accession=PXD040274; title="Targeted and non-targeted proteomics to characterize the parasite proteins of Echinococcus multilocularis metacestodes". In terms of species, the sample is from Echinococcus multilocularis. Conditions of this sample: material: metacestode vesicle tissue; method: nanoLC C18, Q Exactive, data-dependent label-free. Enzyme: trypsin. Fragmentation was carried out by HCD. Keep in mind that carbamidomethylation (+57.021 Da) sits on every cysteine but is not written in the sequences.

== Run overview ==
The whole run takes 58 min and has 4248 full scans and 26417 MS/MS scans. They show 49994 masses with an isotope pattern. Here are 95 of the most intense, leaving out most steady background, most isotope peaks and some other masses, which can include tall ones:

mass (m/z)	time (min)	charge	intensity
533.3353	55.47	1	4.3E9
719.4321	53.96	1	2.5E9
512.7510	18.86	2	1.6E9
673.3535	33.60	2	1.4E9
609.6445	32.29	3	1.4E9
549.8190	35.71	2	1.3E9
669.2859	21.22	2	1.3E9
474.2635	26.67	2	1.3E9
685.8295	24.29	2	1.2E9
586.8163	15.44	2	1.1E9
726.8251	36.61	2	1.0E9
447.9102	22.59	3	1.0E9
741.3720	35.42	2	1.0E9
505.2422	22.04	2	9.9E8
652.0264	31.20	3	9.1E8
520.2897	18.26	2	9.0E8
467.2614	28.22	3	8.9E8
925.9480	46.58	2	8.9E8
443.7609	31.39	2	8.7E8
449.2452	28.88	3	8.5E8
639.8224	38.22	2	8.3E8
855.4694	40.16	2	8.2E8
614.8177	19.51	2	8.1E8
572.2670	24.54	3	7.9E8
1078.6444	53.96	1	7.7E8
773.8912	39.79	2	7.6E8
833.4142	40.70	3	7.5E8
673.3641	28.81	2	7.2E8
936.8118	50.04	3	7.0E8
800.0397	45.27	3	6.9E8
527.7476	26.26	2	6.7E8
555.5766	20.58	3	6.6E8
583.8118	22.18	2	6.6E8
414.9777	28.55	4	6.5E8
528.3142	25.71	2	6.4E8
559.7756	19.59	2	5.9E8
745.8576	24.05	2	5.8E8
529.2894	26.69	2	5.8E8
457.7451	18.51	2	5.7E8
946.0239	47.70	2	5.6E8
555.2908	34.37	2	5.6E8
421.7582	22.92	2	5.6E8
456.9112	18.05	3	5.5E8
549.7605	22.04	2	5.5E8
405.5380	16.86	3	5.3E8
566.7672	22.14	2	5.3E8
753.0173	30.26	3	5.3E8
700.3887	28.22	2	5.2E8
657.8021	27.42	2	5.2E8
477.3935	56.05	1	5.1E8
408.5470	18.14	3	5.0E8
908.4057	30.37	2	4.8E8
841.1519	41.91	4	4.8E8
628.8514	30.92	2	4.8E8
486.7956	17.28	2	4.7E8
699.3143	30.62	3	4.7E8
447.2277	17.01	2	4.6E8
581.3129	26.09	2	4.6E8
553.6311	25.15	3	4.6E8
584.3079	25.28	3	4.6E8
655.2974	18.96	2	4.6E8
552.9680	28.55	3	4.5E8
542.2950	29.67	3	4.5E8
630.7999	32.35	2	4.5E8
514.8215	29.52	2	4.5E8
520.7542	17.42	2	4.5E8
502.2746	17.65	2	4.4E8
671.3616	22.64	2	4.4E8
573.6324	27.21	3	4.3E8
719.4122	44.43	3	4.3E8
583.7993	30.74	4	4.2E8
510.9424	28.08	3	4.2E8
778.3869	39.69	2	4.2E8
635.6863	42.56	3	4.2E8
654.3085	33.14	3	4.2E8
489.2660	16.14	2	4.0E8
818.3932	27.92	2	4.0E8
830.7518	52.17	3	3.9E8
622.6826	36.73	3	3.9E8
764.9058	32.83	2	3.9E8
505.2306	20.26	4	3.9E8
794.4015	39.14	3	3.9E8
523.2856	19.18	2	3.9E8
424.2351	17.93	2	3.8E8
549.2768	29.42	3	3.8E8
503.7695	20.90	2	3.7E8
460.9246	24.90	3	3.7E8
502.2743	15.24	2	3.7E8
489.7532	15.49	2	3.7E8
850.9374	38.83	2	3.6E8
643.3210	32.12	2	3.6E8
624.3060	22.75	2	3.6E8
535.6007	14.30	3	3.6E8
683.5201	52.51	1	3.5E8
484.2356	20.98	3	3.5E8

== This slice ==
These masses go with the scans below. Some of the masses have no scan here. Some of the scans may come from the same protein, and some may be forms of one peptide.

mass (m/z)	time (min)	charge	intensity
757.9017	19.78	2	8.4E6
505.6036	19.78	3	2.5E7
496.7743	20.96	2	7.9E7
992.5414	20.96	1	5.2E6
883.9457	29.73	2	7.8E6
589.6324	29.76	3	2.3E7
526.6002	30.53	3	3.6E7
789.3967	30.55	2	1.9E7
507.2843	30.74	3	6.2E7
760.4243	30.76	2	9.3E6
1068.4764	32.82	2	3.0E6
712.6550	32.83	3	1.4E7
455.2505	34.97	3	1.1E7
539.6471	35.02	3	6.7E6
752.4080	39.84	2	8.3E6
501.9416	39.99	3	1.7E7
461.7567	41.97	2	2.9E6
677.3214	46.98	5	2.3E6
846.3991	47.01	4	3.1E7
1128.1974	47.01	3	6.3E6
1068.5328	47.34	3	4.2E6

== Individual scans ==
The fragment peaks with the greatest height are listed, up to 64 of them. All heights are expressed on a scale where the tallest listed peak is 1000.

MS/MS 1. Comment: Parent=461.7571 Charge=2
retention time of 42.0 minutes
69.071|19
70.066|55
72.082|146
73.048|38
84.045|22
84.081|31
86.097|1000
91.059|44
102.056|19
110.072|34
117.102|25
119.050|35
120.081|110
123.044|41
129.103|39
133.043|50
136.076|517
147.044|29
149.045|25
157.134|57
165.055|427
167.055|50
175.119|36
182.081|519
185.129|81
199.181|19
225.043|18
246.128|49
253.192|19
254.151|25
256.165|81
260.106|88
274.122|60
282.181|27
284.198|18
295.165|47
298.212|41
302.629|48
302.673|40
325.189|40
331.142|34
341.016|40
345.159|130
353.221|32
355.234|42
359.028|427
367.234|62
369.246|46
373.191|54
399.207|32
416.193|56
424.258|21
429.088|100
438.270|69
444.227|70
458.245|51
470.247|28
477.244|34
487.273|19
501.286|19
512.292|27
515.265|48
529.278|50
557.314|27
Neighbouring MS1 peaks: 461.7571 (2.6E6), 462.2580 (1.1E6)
Possible peptides:
1. VCIALALY 0.99
From: 1,4-alpha-glucan branching enzyme (EmuJ_000239850, A0A087W1Q2)
Annotated peaks: imm. V (72.082), imm. L/I (86.097), imm. C(cam) (133.043), imm. Y (136.076), internal IA-28 (157.134), y1 (182.081), internal IA (185.129), internal CI-28 (246.128), internal ALA (256.165), b2 (260.106), internal CI (274.122), y2 (295.165), internal IAL (298.212), internal CIA (345.159), b3 (373.191), b4 (444.227), internal CIAL (458.245), b5 (557.314)

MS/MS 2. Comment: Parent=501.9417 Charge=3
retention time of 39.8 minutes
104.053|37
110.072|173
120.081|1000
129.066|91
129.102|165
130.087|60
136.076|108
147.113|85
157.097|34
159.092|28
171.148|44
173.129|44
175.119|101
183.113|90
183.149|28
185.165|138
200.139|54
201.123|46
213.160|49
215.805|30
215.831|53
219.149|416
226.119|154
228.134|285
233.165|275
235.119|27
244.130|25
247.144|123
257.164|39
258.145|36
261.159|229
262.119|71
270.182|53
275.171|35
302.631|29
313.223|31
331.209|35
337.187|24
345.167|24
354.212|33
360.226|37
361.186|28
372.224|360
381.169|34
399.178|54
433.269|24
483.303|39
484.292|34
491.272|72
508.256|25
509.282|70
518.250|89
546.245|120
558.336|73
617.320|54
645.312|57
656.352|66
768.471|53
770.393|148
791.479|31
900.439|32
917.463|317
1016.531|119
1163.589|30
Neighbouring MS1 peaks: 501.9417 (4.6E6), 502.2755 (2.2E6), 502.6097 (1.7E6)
Possible peptides:
1. AGVLFVFNFHPQK 0.99
From: 1,4-alpha-glucan branching enzyme (EmuJ_000239850, A0A087W1Q2)
Annotated peaks: imm. H (110.072), imm. F (120.081), b2 (129.066), y1-18 (129.102), y1-17 (130.087), y1 (147.113), internal GV (157.097), internal VL-28 (185.165), a3 (200.139), internal VL (213.160), internal FV-28 (219.149), internal PQ (226.119), b3 (228.134), internal LF-28 (233.165), internal HP (235.119), internal FV (247.144), y2-17 (258.145), internal LF (261.159), internal FN (262.119), internal GVL (270.182), y2 (275.171), y3-18 (354.212), internal VLF (360.226), internal VFN (361.186), y3 (372.224), internal NFH (399.178), y4-18 (491.272), internal FVFN (508.256), y4 (509.282), internal FNFH (546.245), y5 (656.352), y6 (770.393), y7-17 (900.439), y7 (917.463), y8 (1016.531), y9 (1163.589)

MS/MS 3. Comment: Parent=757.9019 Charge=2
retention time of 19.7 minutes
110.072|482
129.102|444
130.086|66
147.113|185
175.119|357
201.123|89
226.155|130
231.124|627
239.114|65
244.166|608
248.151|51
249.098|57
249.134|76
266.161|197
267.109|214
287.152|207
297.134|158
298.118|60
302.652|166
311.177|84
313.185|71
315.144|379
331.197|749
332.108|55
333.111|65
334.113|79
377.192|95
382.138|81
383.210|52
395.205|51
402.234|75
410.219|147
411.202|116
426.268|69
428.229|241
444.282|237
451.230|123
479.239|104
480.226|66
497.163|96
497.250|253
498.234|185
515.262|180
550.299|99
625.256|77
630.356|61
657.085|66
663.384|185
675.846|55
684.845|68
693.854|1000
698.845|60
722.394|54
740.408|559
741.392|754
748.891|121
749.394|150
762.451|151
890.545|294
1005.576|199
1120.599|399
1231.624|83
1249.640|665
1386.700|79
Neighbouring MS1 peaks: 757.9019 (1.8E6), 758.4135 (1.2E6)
Possible peptides:
1. KHEDDKVIVFER 0.99
From: 1,4-alpha-glucan branching enzyme (EmuJ_000239850, A0A087W1Q2)
Annotated peaks: imm. H (110.072), y1 (175.119), b2-18 (248.151), b2-17 (249.134), b2 (266.161), b3-18 (377.192), internal HED (382.138), b3 (395.205), y3 (451.230), internal HEDD (497.163), y4 (550.299), b5 (625.256), y5 (663.384), y11-18^2 (684.845), y11^2 (693.854), parent-18^2 (748.891), parent-17^2 (749.394), y6 (762.451), y7 (890.545), y8 (1005.576), y9 (1120.599), y10-18 (1231.624), y10 (1249.640), y11 (1386.700)

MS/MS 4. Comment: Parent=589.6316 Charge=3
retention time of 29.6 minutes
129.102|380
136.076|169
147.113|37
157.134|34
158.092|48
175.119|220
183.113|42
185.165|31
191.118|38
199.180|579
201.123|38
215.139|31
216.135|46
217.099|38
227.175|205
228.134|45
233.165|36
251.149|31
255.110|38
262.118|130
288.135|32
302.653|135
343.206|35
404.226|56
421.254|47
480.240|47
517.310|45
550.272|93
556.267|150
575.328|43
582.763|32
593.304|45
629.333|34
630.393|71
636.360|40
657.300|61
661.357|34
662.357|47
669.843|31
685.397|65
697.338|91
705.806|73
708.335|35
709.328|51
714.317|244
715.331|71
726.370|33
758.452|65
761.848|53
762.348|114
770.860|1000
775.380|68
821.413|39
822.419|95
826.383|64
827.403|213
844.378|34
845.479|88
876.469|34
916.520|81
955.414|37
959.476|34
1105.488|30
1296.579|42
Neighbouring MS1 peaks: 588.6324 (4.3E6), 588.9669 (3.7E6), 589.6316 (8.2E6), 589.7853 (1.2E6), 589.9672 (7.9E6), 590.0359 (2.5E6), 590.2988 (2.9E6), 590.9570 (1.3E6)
Possible peptides:
1. IILNSDREEFGGFNR 0.99
From: 1,4-alpha-glucan branching enzyme (EmuJ_000239850, A0A087W1Q2)
Annotated peaks: y1-17 (158.092), y1 (175.119), a2 (199.180), b2 (227.175), internal LN (228.134), internal FN (262.118), y5 (550.272), y9^2 (556.267), y11^2 (657.300), y6 (697.338), y12-17^2 (705.806), y12^2 (714.317), y13-18^2 (761.848), y13-17^2 (762.348), y13^2 (770.860), y7 (826.383), y14^2 (827.403)

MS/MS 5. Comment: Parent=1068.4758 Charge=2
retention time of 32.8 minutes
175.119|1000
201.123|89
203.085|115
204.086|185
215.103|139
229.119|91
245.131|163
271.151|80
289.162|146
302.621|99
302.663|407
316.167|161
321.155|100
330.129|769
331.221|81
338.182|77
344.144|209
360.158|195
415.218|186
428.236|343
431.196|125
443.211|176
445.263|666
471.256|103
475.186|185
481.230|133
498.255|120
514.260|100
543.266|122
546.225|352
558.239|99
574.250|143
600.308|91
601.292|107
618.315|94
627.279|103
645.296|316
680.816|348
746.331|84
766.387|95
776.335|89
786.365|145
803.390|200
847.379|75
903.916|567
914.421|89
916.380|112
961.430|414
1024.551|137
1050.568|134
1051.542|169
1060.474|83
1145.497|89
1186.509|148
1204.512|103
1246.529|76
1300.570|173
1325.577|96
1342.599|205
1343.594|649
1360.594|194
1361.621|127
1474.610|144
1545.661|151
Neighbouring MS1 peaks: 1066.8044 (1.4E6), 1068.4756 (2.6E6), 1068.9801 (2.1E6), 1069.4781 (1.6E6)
Possible peptides:
1. VDDLMAMPTTEEGWDNRR 0.99
From: 1,4-alpha-glucan branching enzyme (EmuJ_000239850, A0A087W1Q2)
Annotated peaks: y1 (175.119), internal DL-28 (201.123), internal MA (203.085), b2 (215.103), internal DL (229.119), internal LM (245.131), internal NR (271.151), internal LMA (316.167), b3 (330.129), y2 (331.221), internal DDL (344.144), internal DLM (360.158), a4 (415.218), y3-17 (428.236), internal DLMA (431.196), b4 (443.211), y3 (445.263), internal DDLM (475.186), y4-17 (543.266), internal PTTEE (558.239), b5 (574.250), b6-18 (627.279), b6 (645.296), y11^2 (680.816), y12^2 (746.331), b7 (776.335), y6-17 (786.365), y6 (803.390), y14^2 (847.379), y15^2 (903.916), y7-18 (914.421), y16^2 (961.430), y9-17 (1145.497), b11-18 (1186.509), b11 (1204.512), y10-17 (1246.529), y11-18 (1342.599), y11-17 (1343.594), y13-17 (1545.661)

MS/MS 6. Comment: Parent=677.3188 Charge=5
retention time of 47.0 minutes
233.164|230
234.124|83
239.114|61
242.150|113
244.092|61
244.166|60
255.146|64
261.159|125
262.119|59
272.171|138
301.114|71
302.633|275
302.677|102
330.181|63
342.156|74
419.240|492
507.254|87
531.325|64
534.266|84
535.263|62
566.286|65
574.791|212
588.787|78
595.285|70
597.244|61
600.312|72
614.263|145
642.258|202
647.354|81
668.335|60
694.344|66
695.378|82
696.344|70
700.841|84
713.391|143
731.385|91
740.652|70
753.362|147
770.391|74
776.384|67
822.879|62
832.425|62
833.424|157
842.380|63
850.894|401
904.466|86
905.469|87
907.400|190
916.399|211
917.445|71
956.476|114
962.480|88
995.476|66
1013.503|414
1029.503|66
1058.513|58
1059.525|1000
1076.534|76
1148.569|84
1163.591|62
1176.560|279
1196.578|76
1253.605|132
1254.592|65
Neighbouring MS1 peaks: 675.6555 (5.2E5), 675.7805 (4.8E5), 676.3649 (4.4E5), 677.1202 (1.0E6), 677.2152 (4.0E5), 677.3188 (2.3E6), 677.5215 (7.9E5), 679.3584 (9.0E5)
Possible peptides:
1. FITHTLGGEGYLN[+0.9840]FMGNEFGHPEWLDFPR 0.80
2. FITHTLGGEGYLNFMGNEFGHPEWLDFPR selected as M+1 0.10
From: 1,4-alpha-glucan branching enzyme (EmuJ_000239850, A0A087W1Q2)
Annotated peaks, taking the likeliest candidate: a2 (233.164), internal TH (239.114), internal NE (244.092), y2-17 (255.146), b2 (261.159), y2 (272.171), internal GNE (301.114), internal FGH (342.156), y3 (419.240), b10^2 (507.254), y4 (534.266), b11^2 (588.787), b5 (600.312), y5 (647.354), b6-18 (695.378), y11^2 (700.841), b6 (713.391), b14^2 (776.384), y6 (833.424), y14-17^2 (842.380), y14^2 (850.894), y15-18^2 (907.400), b9 (956.476), y7 (962.480), b10 (1013.503), y8 (1059.525), a11 (1148.569), b11 (1176.560), y9 (1196.578), y10 (1253.605)

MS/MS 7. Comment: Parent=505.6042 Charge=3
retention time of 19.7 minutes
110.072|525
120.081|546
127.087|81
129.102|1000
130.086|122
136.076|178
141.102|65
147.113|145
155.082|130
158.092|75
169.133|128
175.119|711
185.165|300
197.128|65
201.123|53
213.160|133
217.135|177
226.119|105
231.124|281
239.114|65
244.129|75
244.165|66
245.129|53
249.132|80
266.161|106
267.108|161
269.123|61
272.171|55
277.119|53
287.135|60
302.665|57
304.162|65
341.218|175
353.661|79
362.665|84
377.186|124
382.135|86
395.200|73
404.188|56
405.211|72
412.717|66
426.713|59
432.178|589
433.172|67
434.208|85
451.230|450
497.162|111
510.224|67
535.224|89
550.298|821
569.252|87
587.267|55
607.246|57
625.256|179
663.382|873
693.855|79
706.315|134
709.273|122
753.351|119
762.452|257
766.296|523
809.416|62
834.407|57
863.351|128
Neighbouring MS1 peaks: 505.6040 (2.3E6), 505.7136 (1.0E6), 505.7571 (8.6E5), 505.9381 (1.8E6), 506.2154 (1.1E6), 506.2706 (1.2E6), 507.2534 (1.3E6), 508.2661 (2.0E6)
Same neutral mass as scan 3, in a different charge state and at about the same time. Recurring here: that scan's b3, b5, y1, y3, y4, y5, y6 and y11^2.
Possible peptides:
1. KHEDDKVIVFER 0.99
From: 1,4-alpha-glucan branching enzyme (EmuJ_000239850, A0A087W1Q2)
Annotated peaks: imm. H (110.072), imm. F (120.081), y1-17 (158.092), y1 (175.119), internal VI-28 (185.165), internal VI (213.160), y3^2 (226.119), internal HE-28 (239.114), internal DK (244.129), b2-17 (249.132), b2 (266.161), internal HE (267.108), internal FE (277.119), y2-17 (287.135), y2 (304.162), internal HED (382.135), b3 (395.200), b7^2 (426.713), y3-17 (434.208), y3 (451.230), internal HEDD (497.162), y4 (550.298), b5-18 (607.246), b5 (625.256), y5 (663.382), y11^2 (693.855), b6 (753.351), y6 (762.452), b7-18 (834.407)

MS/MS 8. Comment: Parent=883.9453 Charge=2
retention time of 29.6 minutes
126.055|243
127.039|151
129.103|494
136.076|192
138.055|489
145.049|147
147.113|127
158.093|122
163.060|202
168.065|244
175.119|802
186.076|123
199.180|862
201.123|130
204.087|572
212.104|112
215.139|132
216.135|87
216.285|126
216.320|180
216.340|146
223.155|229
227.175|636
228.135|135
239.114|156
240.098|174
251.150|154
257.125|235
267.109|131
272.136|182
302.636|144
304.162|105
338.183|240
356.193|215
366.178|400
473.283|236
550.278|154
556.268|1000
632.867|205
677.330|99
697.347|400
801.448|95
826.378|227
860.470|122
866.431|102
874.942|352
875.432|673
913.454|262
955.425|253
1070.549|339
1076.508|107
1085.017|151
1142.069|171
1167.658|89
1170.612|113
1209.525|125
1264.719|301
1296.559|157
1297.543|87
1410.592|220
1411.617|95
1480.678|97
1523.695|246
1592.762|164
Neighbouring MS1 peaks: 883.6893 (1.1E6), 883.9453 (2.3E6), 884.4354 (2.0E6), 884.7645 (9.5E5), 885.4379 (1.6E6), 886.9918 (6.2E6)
Same neutral mass as scan 4, at another charge and at about the same time. Shared peaks include scan 4's b2, y1, y5, y6, y7 and y9^2.
Possible peptides:
1. IILNSDREEFGGFNR 0.99
From: 1,4-alpha-glucan branching enzyme (EmuJ_000239850, A0A087W1Q2)
Annotated peaks: y1-17 (158.093), y1 (175.119), a2 (199.180), b2 (227.175), internal LN (228.135), y2-17 (272.136), y5 (550.278), y9^2 (556.268), y6 (697.347), y7 (826.378), parent-18^2 (874.942), parent-17^2 (875.432), y8 (955.425), b9 (1070.549), y10-17 (1209.525), y11-17 (1296.559), y12-17 (1410.592), y13-17 (1523.695), b14 (1592.762)

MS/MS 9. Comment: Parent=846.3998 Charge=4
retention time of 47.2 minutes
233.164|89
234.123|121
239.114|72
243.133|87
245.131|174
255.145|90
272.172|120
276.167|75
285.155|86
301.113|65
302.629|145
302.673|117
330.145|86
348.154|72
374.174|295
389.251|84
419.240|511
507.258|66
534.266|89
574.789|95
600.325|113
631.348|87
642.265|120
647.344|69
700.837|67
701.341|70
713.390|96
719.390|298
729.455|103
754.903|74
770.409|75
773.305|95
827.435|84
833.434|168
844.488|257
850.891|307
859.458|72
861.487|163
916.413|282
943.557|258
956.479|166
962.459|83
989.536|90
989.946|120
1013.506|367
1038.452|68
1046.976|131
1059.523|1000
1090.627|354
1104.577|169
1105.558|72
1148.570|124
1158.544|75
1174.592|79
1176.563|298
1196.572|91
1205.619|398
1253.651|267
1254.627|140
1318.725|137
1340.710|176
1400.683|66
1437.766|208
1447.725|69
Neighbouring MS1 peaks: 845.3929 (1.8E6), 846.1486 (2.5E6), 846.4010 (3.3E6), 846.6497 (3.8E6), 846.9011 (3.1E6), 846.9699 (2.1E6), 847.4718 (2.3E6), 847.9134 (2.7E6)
Possible peptides:
1. FITHTLGGEGYLNFMGNEFGHPEWLDFPR selected as M+1 0.98
From: 1,4-alpha-glucan branching enzyme (EmuJ_000239850, A0A087W1Q2)
Annotated peaks: a2 (233.164), internal TH (239.114), y2-17 (255.145), y2 (272.172), internal GNE (301.113), y3 (419.240), b10^2 (507.258), y4 (534.266), b5 (600.325), y5 (647.344), y11^2 (700.837), y11^2 isotope (701.341), b6 (713.390), b7 (770.409), b8 (827.435), y6 (833.434), y14^2 (850.891), y15^2 (916.413), b9 (956.479), y7 (962.459), y16^2 (989.946), b10 (1013.506), y17-17^2 (1038.452), y17^2 (1046.976), y8 (1059.523), a11 (1148.570), b11-18 (1158.544), b11 (1176.563), y9 (1196.572), y11 (1400.683)

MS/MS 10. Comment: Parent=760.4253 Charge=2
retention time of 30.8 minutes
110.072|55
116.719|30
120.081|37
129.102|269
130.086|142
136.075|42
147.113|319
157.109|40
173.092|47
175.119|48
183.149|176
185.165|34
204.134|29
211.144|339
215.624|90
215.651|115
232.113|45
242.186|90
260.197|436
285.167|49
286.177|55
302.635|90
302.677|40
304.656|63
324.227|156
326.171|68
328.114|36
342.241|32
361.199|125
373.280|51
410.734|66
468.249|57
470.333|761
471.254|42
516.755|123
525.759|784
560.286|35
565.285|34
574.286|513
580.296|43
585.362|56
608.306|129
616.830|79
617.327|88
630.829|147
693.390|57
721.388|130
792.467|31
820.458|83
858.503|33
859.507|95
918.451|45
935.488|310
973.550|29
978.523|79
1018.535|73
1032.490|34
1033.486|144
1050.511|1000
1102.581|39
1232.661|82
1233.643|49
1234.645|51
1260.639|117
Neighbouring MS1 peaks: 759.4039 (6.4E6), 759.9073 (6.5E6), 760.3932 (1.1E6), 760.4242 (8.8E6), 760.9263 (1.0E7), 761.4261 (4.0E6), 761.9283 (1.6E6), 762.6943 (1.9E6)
Possible peptides:
1. RQWHLVDDPLLK 0.99
From: 1,4-alpha-glucan branching enzyme (EmuJ_000239850, A0A087W1Q2)
Annotated peaks: imm. H (110.072), y1-18 (129.102), y1-17 (130.086), y1 (147.113), internal PL-28 (183.149), internal PL (211.144), y2-18 (242.186), y2 (260.197), b2 (285.167), internal PLL (324.227), internal DPL (326.171), internal DDP (328.114), y3 (373.280), b6^2 (410.734), b7^2 (468.249), y4 (470.333), b8-18^2 (516.755), b8^2 (525.759), b9-18^2 (565.285), b9^2 (574.286), y5 (585.362), b4 (608.306), b10^2 (630.829), a5 (693.390), b5 (721.388), a6 (792.467), b6 (820.458), b7-17 (918.451), b7 (935.488), b8-17 (1033.486), b8 (1050.511), a10 (1232.661), b10 (1260.639)

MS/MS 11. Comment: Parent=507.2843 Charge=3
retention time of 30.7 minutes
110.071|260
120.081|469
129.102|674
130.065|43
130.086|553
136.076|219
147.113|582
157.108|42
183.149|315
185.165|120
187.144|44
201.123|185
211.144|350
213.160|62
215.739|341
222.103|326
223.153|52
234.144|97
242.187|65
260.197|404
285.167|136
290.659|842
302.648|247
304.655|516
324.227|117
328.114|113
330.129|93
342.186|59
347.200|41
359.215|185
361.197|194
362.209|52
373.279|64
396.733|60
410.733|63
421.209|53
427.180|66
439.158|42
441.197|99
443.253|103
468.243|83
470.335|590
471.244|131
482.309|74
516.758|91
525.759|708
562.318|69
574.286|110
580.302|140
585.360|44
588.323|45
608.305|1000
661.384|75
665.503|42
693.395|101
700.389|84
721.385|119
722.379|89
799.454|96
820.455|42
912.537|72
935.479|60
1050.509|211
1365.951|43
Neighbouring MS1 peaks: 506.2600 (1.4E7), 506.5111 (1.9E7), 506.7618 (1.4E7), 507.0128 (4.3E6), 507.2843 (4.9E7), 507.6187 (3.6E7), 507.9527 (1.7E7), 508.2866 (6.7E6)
Same neutral mass as scan 10, in a different charge state and at about the same time. The peaks in common include scan 10's b8, b8^2, b9^2, y1, y2, y3, y4 and y5.
Possible peptides:
1. RQWHLVDDPLLK 0.99
From: 1,4-alpha-glucan branching enzyme (EmuJ_000239850, A0A087W1Q2)
Annotated peaks: imm. H (110.071), y1-18 (129.102), y1-17 (130.086), y1 (147.113), internal PL-28 (183.149), internal LV-28 (185.165), y3^2 (187.144), internal PL (211.144), internal LV (213.160), y2-18 (242.187), y2 (260.197), b2 (285.167), b4^2 (304.655), internal PLL (324.227), internal DDP (328.114), internal VDD (330.129), y6-17^2 (342.186), b5^2 (361.197), y3 (373.279), b6^2 (410.733), internal VDDP (427.180), internal DDPL (441.197), a3 (443.253), b7^2 (468.243), y4 (470.335), b3 (471.244), b8-18^2 (516.758), b8^2 (525.759), b9^2 (574.286), y5 (585.360), b4 (608.305), a5 (693.395), y6 (700.389), b5 (721.385), y7 (799.454), b6 (820.455), y8 (912.537), b7 (935.479), b8 (1050.509)

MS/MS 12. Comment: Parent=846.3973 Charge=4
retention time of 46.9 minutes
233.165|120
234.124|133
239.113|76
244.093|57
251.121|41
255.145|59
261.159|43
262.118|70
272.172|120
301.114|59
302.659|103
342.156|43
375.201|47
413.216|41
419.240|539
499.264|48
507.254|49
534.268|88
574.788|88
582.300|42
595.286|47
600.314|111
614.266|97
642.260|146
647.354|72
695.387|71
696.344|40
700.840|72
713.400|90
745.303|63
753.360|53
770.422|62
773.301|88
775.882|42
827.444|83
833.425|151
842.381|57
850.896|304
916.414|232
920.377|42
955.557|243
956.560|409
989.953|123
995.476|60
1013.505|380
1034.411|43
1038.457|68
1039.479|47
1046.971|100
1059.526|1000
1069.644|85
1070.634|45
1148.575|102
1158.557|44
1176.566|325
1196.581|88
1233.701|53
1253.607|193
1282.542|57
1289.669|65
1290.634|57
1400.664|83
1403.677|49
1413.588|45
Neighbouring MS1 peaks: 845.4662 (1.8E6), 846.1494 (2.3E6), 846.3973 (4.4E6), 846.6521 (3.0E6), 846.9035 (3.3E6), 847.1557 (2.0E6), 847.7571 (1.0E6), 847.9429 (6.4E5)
Possible peptides:
1. FITHTLGGEGYLNFMGNEFGHPEWLDFPR selected as M+1 0.95
From: 1,4-alpha-glucan branching enzyme (EmuJ_000239850, A0A087W1Q2)
Annotated peaks: a2 (233.165), internal NF-28 (234.124), internal TH (239.113), internal NE (244.093), y2-17 (255.145), b2 (261.159), internal NF (262.118), y2 (272.172), internal GNE (301.114), internal FGH (342.156), internal LNF (375.201), y3 (419.240), b4 (499.264), b10^2 (507.254), y4 (534.268), b5-18 (582.300), b5 (600.314), y5 (647.354), b6-18 (695.387), y11^2 (700.840), b6 (713.400), b7 (770.422), b14^2 (775.882), b8 (827.444), y6 (833.425), y14-17^2 (842.381), y14^2 (850.896), y15^2 (916.414), y16^2 (989.953), b10 (1013.505), y17-17^2 (1038.457), y17^2 (1046.971), y8 (1059.526), a11 (1148.575), b11-18 (1158.557), b11 (1176.566), y9 (1196.581), y10 (1253.607), b12 (1289.669), y11 (1400.664), b13 (1403.677)

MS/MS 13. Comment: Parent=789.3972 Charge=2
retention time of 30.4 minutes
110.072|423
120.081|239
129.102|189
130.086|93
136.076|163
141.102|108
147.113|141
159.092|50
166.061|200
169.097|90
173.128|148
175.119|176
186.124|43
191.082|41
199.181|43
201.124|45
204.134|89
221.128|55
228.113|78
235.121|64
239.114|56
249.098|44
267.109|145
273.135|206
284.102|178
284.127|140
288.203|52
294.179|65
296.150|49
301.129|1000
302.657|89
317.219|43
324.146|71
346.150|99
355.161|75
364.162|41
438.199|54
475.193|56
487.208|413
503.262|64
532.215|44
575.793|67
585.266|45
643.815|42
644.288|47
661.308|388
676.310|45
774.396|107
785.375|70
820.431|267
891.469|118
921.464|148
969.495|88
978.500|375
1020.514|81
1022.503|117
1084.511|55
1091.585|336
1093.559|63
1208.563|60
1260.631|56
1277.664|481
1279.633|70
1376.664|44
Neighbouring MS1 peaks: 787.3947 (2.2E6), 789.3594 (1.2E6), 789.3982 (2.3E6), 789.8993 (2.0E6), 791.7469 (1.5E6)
Possible peptides:
1. YHWLSAPQAYVSR 0.99
From: 1,4-alpha-glucan branching enzyme (EmuJ_000239850, A0A087W1Q2)
Annotated peaks: imm. H (110.072), imm. Y (136.076), internal AP-28 (141.102), imm. W (159.092), internal AP (169.097), y1 (175.119), a2 (273.135), internal HW-28 (296.150), b2 (301.129), internal HW (324.146), b3 (487.208), y7 (820.431), y8 (891.469), y9 (978.500), y10 (1091.585), y11-17 (1260.631), y11 (1277.664)
Another precursor seems to contribute: TVPADATFLPQTCR, charge 2, m/z 788.89; its peaks: b2 (201.124), y5 (661.308), y6 (774.396), y7 (921.464), y8 (1022.503), y12 (1376.664)

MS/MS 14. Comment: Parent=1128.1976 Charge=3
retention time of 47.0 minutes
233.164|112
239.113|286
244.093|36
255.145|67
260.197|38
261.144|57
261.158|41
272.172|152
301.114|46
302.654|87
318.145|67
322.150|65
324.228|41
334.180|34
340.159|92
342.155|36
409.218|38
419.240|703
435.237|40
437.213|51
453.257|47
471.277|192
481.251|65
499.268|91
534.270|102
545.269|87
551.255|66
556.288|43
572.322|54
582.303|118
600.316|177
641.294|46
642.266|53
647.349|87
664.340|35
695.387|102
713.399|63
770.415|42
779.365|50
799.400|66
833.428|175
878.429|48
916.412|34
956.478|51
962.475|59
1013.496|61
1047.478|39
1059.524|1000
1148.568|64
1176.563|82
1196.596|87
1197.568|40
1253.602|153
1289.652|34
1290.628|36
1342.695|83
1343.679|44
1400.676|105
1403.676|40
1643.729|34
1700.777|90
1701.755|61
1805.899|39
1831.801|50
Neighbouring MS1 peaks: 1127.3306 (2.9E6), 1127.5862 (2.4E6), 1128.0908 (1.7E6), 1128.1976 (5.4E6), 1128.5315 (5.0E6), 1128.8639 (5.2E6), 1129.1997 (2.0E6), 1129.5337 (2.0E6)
Possible peptides:
1. FITHTLGGEGYLNFMGNEFGHPEWLDFPR selected as M+1 0.98
From: 1,4-alpha-glucan branching enzyme (EmuJ_000239850, A0A087W1Q2)
Annotated peaks: a2 (233.164), internal TH (239.113), internal NE (244.093), y2-17 (255.145), b2 (261.158), y2 (272.172), internal GNE (301.114), internal THT-18 (322.150), internal THT (340.159), internal FGH (342.155), internal HTLG (409.218), y3 (419.240), b4-18 (481.251), b4 (499.268), y4 (534.270), a5 (572.322), b5-18 (582.303), b5 (600.316), internal PEWLD (641.294), y5 (647.349), b6-18 (695.387), b6 (713.399), b7 (770.415), y6 (833.428), y15^2 (916.412), b9 (956.478), y7 (962.475), b10 (1013.496), y8 (1059.524), a11 (1148.568), b11 (1176.563), y9 (1196.596), y10 (1253.602), b12 (1289.652), y11 (1400.676), b13 (1403.676), y13 (1643.729), y14 (1700.777), y15 (1831.801)

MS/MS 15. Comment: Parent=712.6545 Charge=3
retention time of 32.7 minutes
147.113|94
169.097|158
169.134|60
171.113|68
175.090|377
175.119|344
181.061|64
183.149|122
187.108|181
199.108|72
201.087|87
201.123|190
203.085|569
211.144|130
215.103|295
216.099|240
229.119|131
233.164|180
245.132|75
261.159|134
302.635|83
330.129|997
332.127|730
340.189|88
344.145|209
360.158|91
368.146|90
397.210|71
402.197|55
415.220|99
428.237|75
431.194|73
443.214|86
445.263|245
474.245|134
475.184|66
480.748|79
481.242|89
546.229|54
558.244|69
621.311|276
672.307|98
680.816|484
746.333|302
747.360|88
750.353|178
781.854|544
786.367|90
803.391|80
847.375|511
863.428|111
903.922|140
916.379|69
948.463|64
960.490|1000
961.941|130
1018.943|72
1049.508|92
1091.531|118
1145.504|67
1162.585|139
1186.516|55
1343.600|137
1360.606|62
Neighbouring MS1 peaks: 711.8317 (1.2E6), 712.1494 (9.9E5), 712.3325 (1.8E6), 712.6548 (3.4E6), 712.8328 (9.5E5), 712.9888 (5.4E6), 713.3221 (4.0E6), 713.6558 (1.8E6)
The same neutral mass as scan 5, at another charge and at about the same time. Recurring here: scan 5's b4, y1, y3, y6, y11^2, y12^2, y14^2 and y15^2.
Possible peptides:
1. VDDLMAMPTTEEGWDNRR 0.99
From: 1,4-alpha-glucan branching enzyme (EmuJ_000239850, A0A087W1Q2)
Annotated peaks: internal PT-28 (171.113), internal MA-28 (175.090), y1 (175.119), a2 (187.108), internal PT (199.108), internal DL-28 (201.123), internal MA (203.085), b2 (215.103), internal DL (229.119), internal LM (245.132), b3 (330.129), internal DDL (344.145), internal DLM (360.158), y6^2 (402.197), a4 (415.220), y3-17 (428.237), internal DLMA (431.194), b4 (443.214), y3 (445.263), internal DDLM (475.184), internal PTTEE (558.244), y11-17^2 (672.307), y11^2 (680.816), y12^2 (746.333), y13^2 (781.854), y6-17 (786.367), y6 (803.391), y14^2 (847.375), y15^2 (903.922), y17^2 (1018.943), y9-17 (1145.504), b11-18 (1186.516), y11-17 (1343.600)

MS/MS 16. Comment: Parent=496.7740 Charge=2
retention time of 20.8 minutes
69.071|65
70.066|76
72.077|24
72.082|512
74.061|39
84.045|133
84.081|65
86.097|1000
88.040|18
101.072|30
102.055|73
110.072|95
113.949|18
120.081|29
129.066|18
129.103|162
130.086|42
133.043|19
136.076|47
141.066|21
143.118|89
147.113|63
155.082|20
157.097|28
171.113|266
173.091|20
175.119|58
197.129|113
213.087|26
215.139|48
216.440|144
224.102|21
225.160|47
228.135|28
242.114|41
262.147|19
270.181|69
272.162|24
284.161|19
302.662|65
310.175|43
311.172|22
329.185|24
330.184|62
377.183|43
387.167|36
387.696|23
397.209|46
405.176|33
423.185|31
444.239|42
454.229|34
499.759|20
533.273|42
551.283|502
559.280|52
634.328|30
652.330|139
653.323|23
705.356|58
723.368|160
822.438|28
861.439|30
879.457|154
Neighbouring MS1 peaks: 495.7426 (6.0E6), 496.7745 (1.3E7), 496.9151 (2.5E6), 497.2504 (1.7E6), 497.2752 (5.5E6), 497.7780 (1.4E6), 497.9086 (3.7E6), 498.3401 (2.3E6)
Possible peptides:
1. IGVATPGSYK 0.99
From: 1,4-alpha-glucan branching enzyme (EmuJ_000239850, A0A087W1Q2)
Annotated peaks: imm. P (70.066), imm. V (72.082), imm. T (74.061), imm. K-17 (84.081), imm. L/I (86.097), y1-18 (129.103), y1-17 (130.086), imm. Y (136.076), a2 (143.118), y1 (147.113), internal PG (155.082), internal GV (157.097), b2 (171.113), internal AT (173.091), internal PGS-18 (224.102), internal GVA (228.135), internal PGS (242.114), b3 (270.181), internal VAT (272.162), y2 (310.175), internal GVAT (329.185), y3 (397.209), internal PGSY (405.176), y4 (454.229), y5-18 (533.273), y5 (551.283), y6 (652.330), y7-18 (705.356), y7 (723.368), y8 (822.438), y9-18 (861.439), y9 (879.457)

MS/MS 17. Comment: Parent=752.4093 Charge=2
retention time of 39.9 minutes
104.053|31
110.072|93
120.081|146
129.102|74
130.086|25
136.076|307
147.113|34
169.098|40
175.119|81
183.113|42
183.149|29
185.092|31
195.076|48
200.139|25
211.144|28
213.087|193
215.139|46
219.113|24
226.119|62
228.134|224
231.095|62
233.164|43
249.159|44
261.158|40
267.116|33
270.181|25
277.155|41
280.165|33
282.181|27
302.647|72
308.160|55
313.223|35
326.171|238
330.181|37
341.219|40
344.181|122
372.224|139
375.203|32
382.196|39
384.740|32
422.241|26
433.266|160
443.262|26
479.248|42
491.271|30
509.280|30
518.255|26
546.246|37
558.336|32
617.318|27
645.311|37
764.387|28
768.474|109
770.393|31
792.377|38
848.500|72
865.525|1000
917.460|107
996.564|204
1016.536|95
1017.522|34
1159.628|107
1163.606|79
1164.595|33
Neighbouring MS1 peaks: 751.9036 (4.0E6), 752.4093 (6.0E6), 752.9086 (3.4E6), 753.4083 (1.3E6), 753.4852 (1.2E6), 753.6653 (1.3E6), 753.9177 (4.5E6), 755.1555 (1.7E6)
The same neutral mass as scan 2, in a different charge state and at about the same time. Recurring here: scan 2's b3, y1, y3, y4, y6, y7, y8 and y9.
Possible peptides:
1. AGVLFVFNFHPQK 0.99
From: 1,4-alpha-glucan branching enzyme (EmuJ_000239850, A0A087W1Q2)
Annotated peaks: imm. H (110.072), imm. F (120.081), y1-18 (129.102), y1-17 (130.086), y1 (147.113), a3 (200.139), b3 (228.134), internal GVL (270.181), a4 (313.223), b4 (341.219), y3 (372.224), y4-18 (491.271), y4 (509.280), internal FNFH (546.246), y6 (770.393), y7 (917.460), y8 (1016.536), y9 (1163.606)
Another precursor seems to contribute: ETLYMPPINIGVR, charge 2, m/z 751.91; its peaks: y1 (175.119), b2 (231.095), b3 (344.181), y5 (558.336), y7 (768.474), y8 (865.525), y9 (996.564), y10 (1159.628)

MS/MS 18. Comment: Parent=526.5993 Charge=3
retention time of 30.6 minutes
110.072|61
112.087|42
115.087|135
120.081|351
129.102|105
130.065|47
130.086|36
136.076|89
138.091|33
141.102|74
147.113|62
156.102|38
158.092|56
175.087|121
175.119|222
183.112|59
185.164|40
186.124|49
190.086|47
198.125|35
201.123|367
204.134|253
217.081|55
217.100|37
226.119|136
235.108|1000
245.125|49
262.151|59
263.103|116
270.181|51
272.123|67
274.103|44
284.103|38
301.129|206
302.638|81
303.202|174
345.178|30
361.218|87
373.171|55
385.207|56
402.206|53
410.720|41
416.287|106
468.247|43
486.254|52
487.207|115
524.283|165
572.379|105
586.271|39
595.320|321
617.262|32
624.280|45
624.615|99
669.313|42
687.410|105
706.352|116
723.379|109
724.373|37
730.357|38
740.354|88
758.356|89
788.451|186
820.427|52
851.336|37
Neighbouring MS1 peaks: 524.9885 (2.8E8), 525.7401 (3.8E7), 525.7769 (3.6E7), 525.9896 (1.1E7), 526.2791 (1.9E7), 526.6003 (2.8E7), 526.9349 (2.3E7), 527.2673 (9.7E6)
The same neutral mass as scan 13, at another charge and at about the same time. The peaks in common include scan 13's b2, b3, y1 and y7.
Possible peptides:
1. YHWLSAPQAYVSR 0.99
From: 1,4-alpha-glucan branching enzyme (EmuJ_000239850, A0A087W1Q2)
Annotated peaks: imm. H (110.072), imm. R-17 (112.087), imm. Y (136.076), y1-17 (158.092), y1 (175.119), y2-17 (245.125), y2 (262.151), b2 (301.129), y3 (361.218), y7-17^2 (402.206), y7^2 (410.720), b3 (487.207), y4 (524.283), y5 (595.320), b5-18 (669.313), y6-17 (706.352), y6 (723.379), b6-18 (740.354), b6 (758.356), y7 (820.427)
Another precursor seems to contribute: DFTDGVLVGK, charge 2, m/z 525.78; its peaks: y1 (147.113), y2 (204.134), b2 (263.103), y3 (303.202), y4 (416.287), y6 (572.379), y8 (788.451)

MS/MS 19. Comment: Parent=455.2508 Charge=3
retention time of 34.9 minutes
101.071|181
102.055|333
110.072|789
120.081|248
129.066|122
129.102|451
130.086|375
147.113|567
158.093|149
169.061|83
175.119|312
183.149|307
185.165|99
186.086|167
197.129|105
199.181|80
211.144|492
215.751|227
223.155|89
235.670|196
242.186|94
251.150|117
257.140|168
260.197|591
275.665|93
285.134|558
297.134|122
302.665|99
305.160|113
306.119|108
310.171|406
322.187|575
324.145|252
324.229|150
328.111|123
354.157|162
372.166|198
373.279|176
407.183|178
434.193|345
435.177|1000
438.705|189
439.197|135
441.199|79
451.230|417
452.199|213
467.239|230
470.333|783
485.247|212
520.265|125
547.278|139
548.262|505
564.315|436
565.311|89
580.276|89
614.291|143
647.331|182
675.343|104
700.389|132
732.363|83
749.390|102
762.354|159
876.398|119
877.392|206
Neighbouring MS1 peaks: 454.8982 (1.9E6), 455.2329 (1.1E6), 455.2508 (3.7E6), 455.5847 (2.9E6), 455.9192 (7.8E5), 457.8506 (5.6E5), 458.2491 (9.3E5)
Relative to scan 11, this peptide measures about 156.10 Da lighter. Shared peaks include scan 11's y1, y2, y3, y4 and y6. Moved by the same mass: that scan's b4 to 452.199 (b3 here).
Possible peptides:
1. QWHLVDDPLLK 0.99
From: 1,4-alpha-glucan branching enzyme (EmuJ_000239850, A0A087W1Q2)
Annotated peaks: a1 (101.071), imm. H (110.072), y1-18 (129.102), y1-17 (130.086), y1 (147.113), internal PL-28 (183.149), internal PL (211.144), internal HL-28 (223.155), y4^2 (235.670), y2-18 (242.186), internal HL (251.150), y2 (260.197), b2-18 (297.134), internal WH (324.145), internal PLL (324.229), internal DDP (328.111), y3 (373.279), b3-18 (434.193), b3-17 (435.177), b7-18^2 (438.705), b7-17^2 (439.197), internal DDPL (441.199), b3 (452.199), y4 (470.333), b4-18 (547.278), b4-17 (548.262), b5-17 (647.331), y6 (700.389), b6-17 (762.354), b7-18 (876.398), b7-17 (877.392)

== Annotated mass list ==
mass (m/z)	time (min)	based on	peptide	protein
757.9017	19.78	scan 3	KHEDDKVIVFER	1,4-alpha-glucan branching enzyme (A0A087W1Q2)
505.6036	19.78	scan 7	KHEDDKVIVFER	1,4-alpha-glucan branching enzyme (A0A087W1Q2)
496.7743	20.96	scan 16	IGVATPGSYK	1,4-alpha-glucan branching enzyme (A0A087W1Q2)
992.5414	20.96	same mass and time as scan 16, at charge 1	IGVATPGSYK	1,4-alpha-glucan branching enzyme (A0A087W1Q2)
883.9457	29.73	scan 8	IILNSDREEFGGFNR	1,4-alpha-glucan branching enzyme (A0A087W1Q2)
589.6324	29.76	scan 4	IILNSDREEFGGFNR	1,4-alpha-glucan branching enzyme (A0A087W1Q2)
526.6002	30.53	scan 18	YHWLSAPQAYVSR	1,4-alpha-glucan branching enzyme (A0A087W1Q2)
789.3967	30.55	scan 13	YHWLSAPQAYVSR	1,4-alpha-glucan branching enzyme (A0A087W1Q2)
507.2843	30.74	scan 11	RQWHLVDDPLLK	1,4-alpha-glucan branching enzyme (A0A087W1Q2)
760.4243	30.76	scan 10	RQWHLVDDPLLK	1,4-alpha-glucan branching enzyme (A0A087W1Q2)
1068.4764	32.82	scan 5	VDDLMAMPTTEEGWDNRR	1,4-alpha-glucan branching enzyme (A0A087W1Q2)
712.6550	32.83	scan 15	VDDLMAMPTTEEGWDNRR	1,4-alpha-glucan branching enzyme (A0A087W1Q2)
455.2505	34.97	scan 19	QWHLVDDPLLK	1,4-alpha-glucan branching enzyme (A0A087W1Q2)
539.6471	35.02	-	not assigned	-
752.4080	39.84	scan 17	AGVLFVFNFHPQK	1,4-alpha-glucan branching enzyme (A0A087W1Q2)
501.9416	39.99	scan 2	AGVLFVFNFHPQK	1,4-alpha-glucan branching enzyme (A0A087W1Q2)
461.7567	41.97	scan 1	VCIALALY	1,4-alpha-glucan branching enzyme (A0A087W1Q2)
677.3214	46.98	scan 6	FITHTLGGEGYLN[+0.9840]FMGNEFGHPEWLDFPR (uncertain)	1,4-alpha-glucan branching enzyme (A0A087W1Q2)
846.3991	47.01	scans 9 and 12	FITHTLGGEGYLNFMGNEFGHPEWLDFPR selected as M+1	1,4-alpha-glucan branching enzyme (A0A087W1Q2)
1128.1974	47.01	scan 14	FITHTLGGEGYLNFMGNEFGHPEWLDFPR selected as M+1	1,4-alpha-glucan branching enzyme (A0A087W1Q2)
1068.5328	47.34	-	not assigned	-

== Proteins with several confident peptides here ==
- Scans 1, 2, 3, 4, 5, 6, 7, 8, 9, 10, 11, 12, 13, 14, 15, 16, 17, 18 and 19: 10 peptides of 1,4-alpha-glucan branching enzyme (EmuJ_000239850, A0A087W1Q2). These scans cover residues 513-541, 553-564, 582-619, 626-668 and 679-686 of its 686 residues.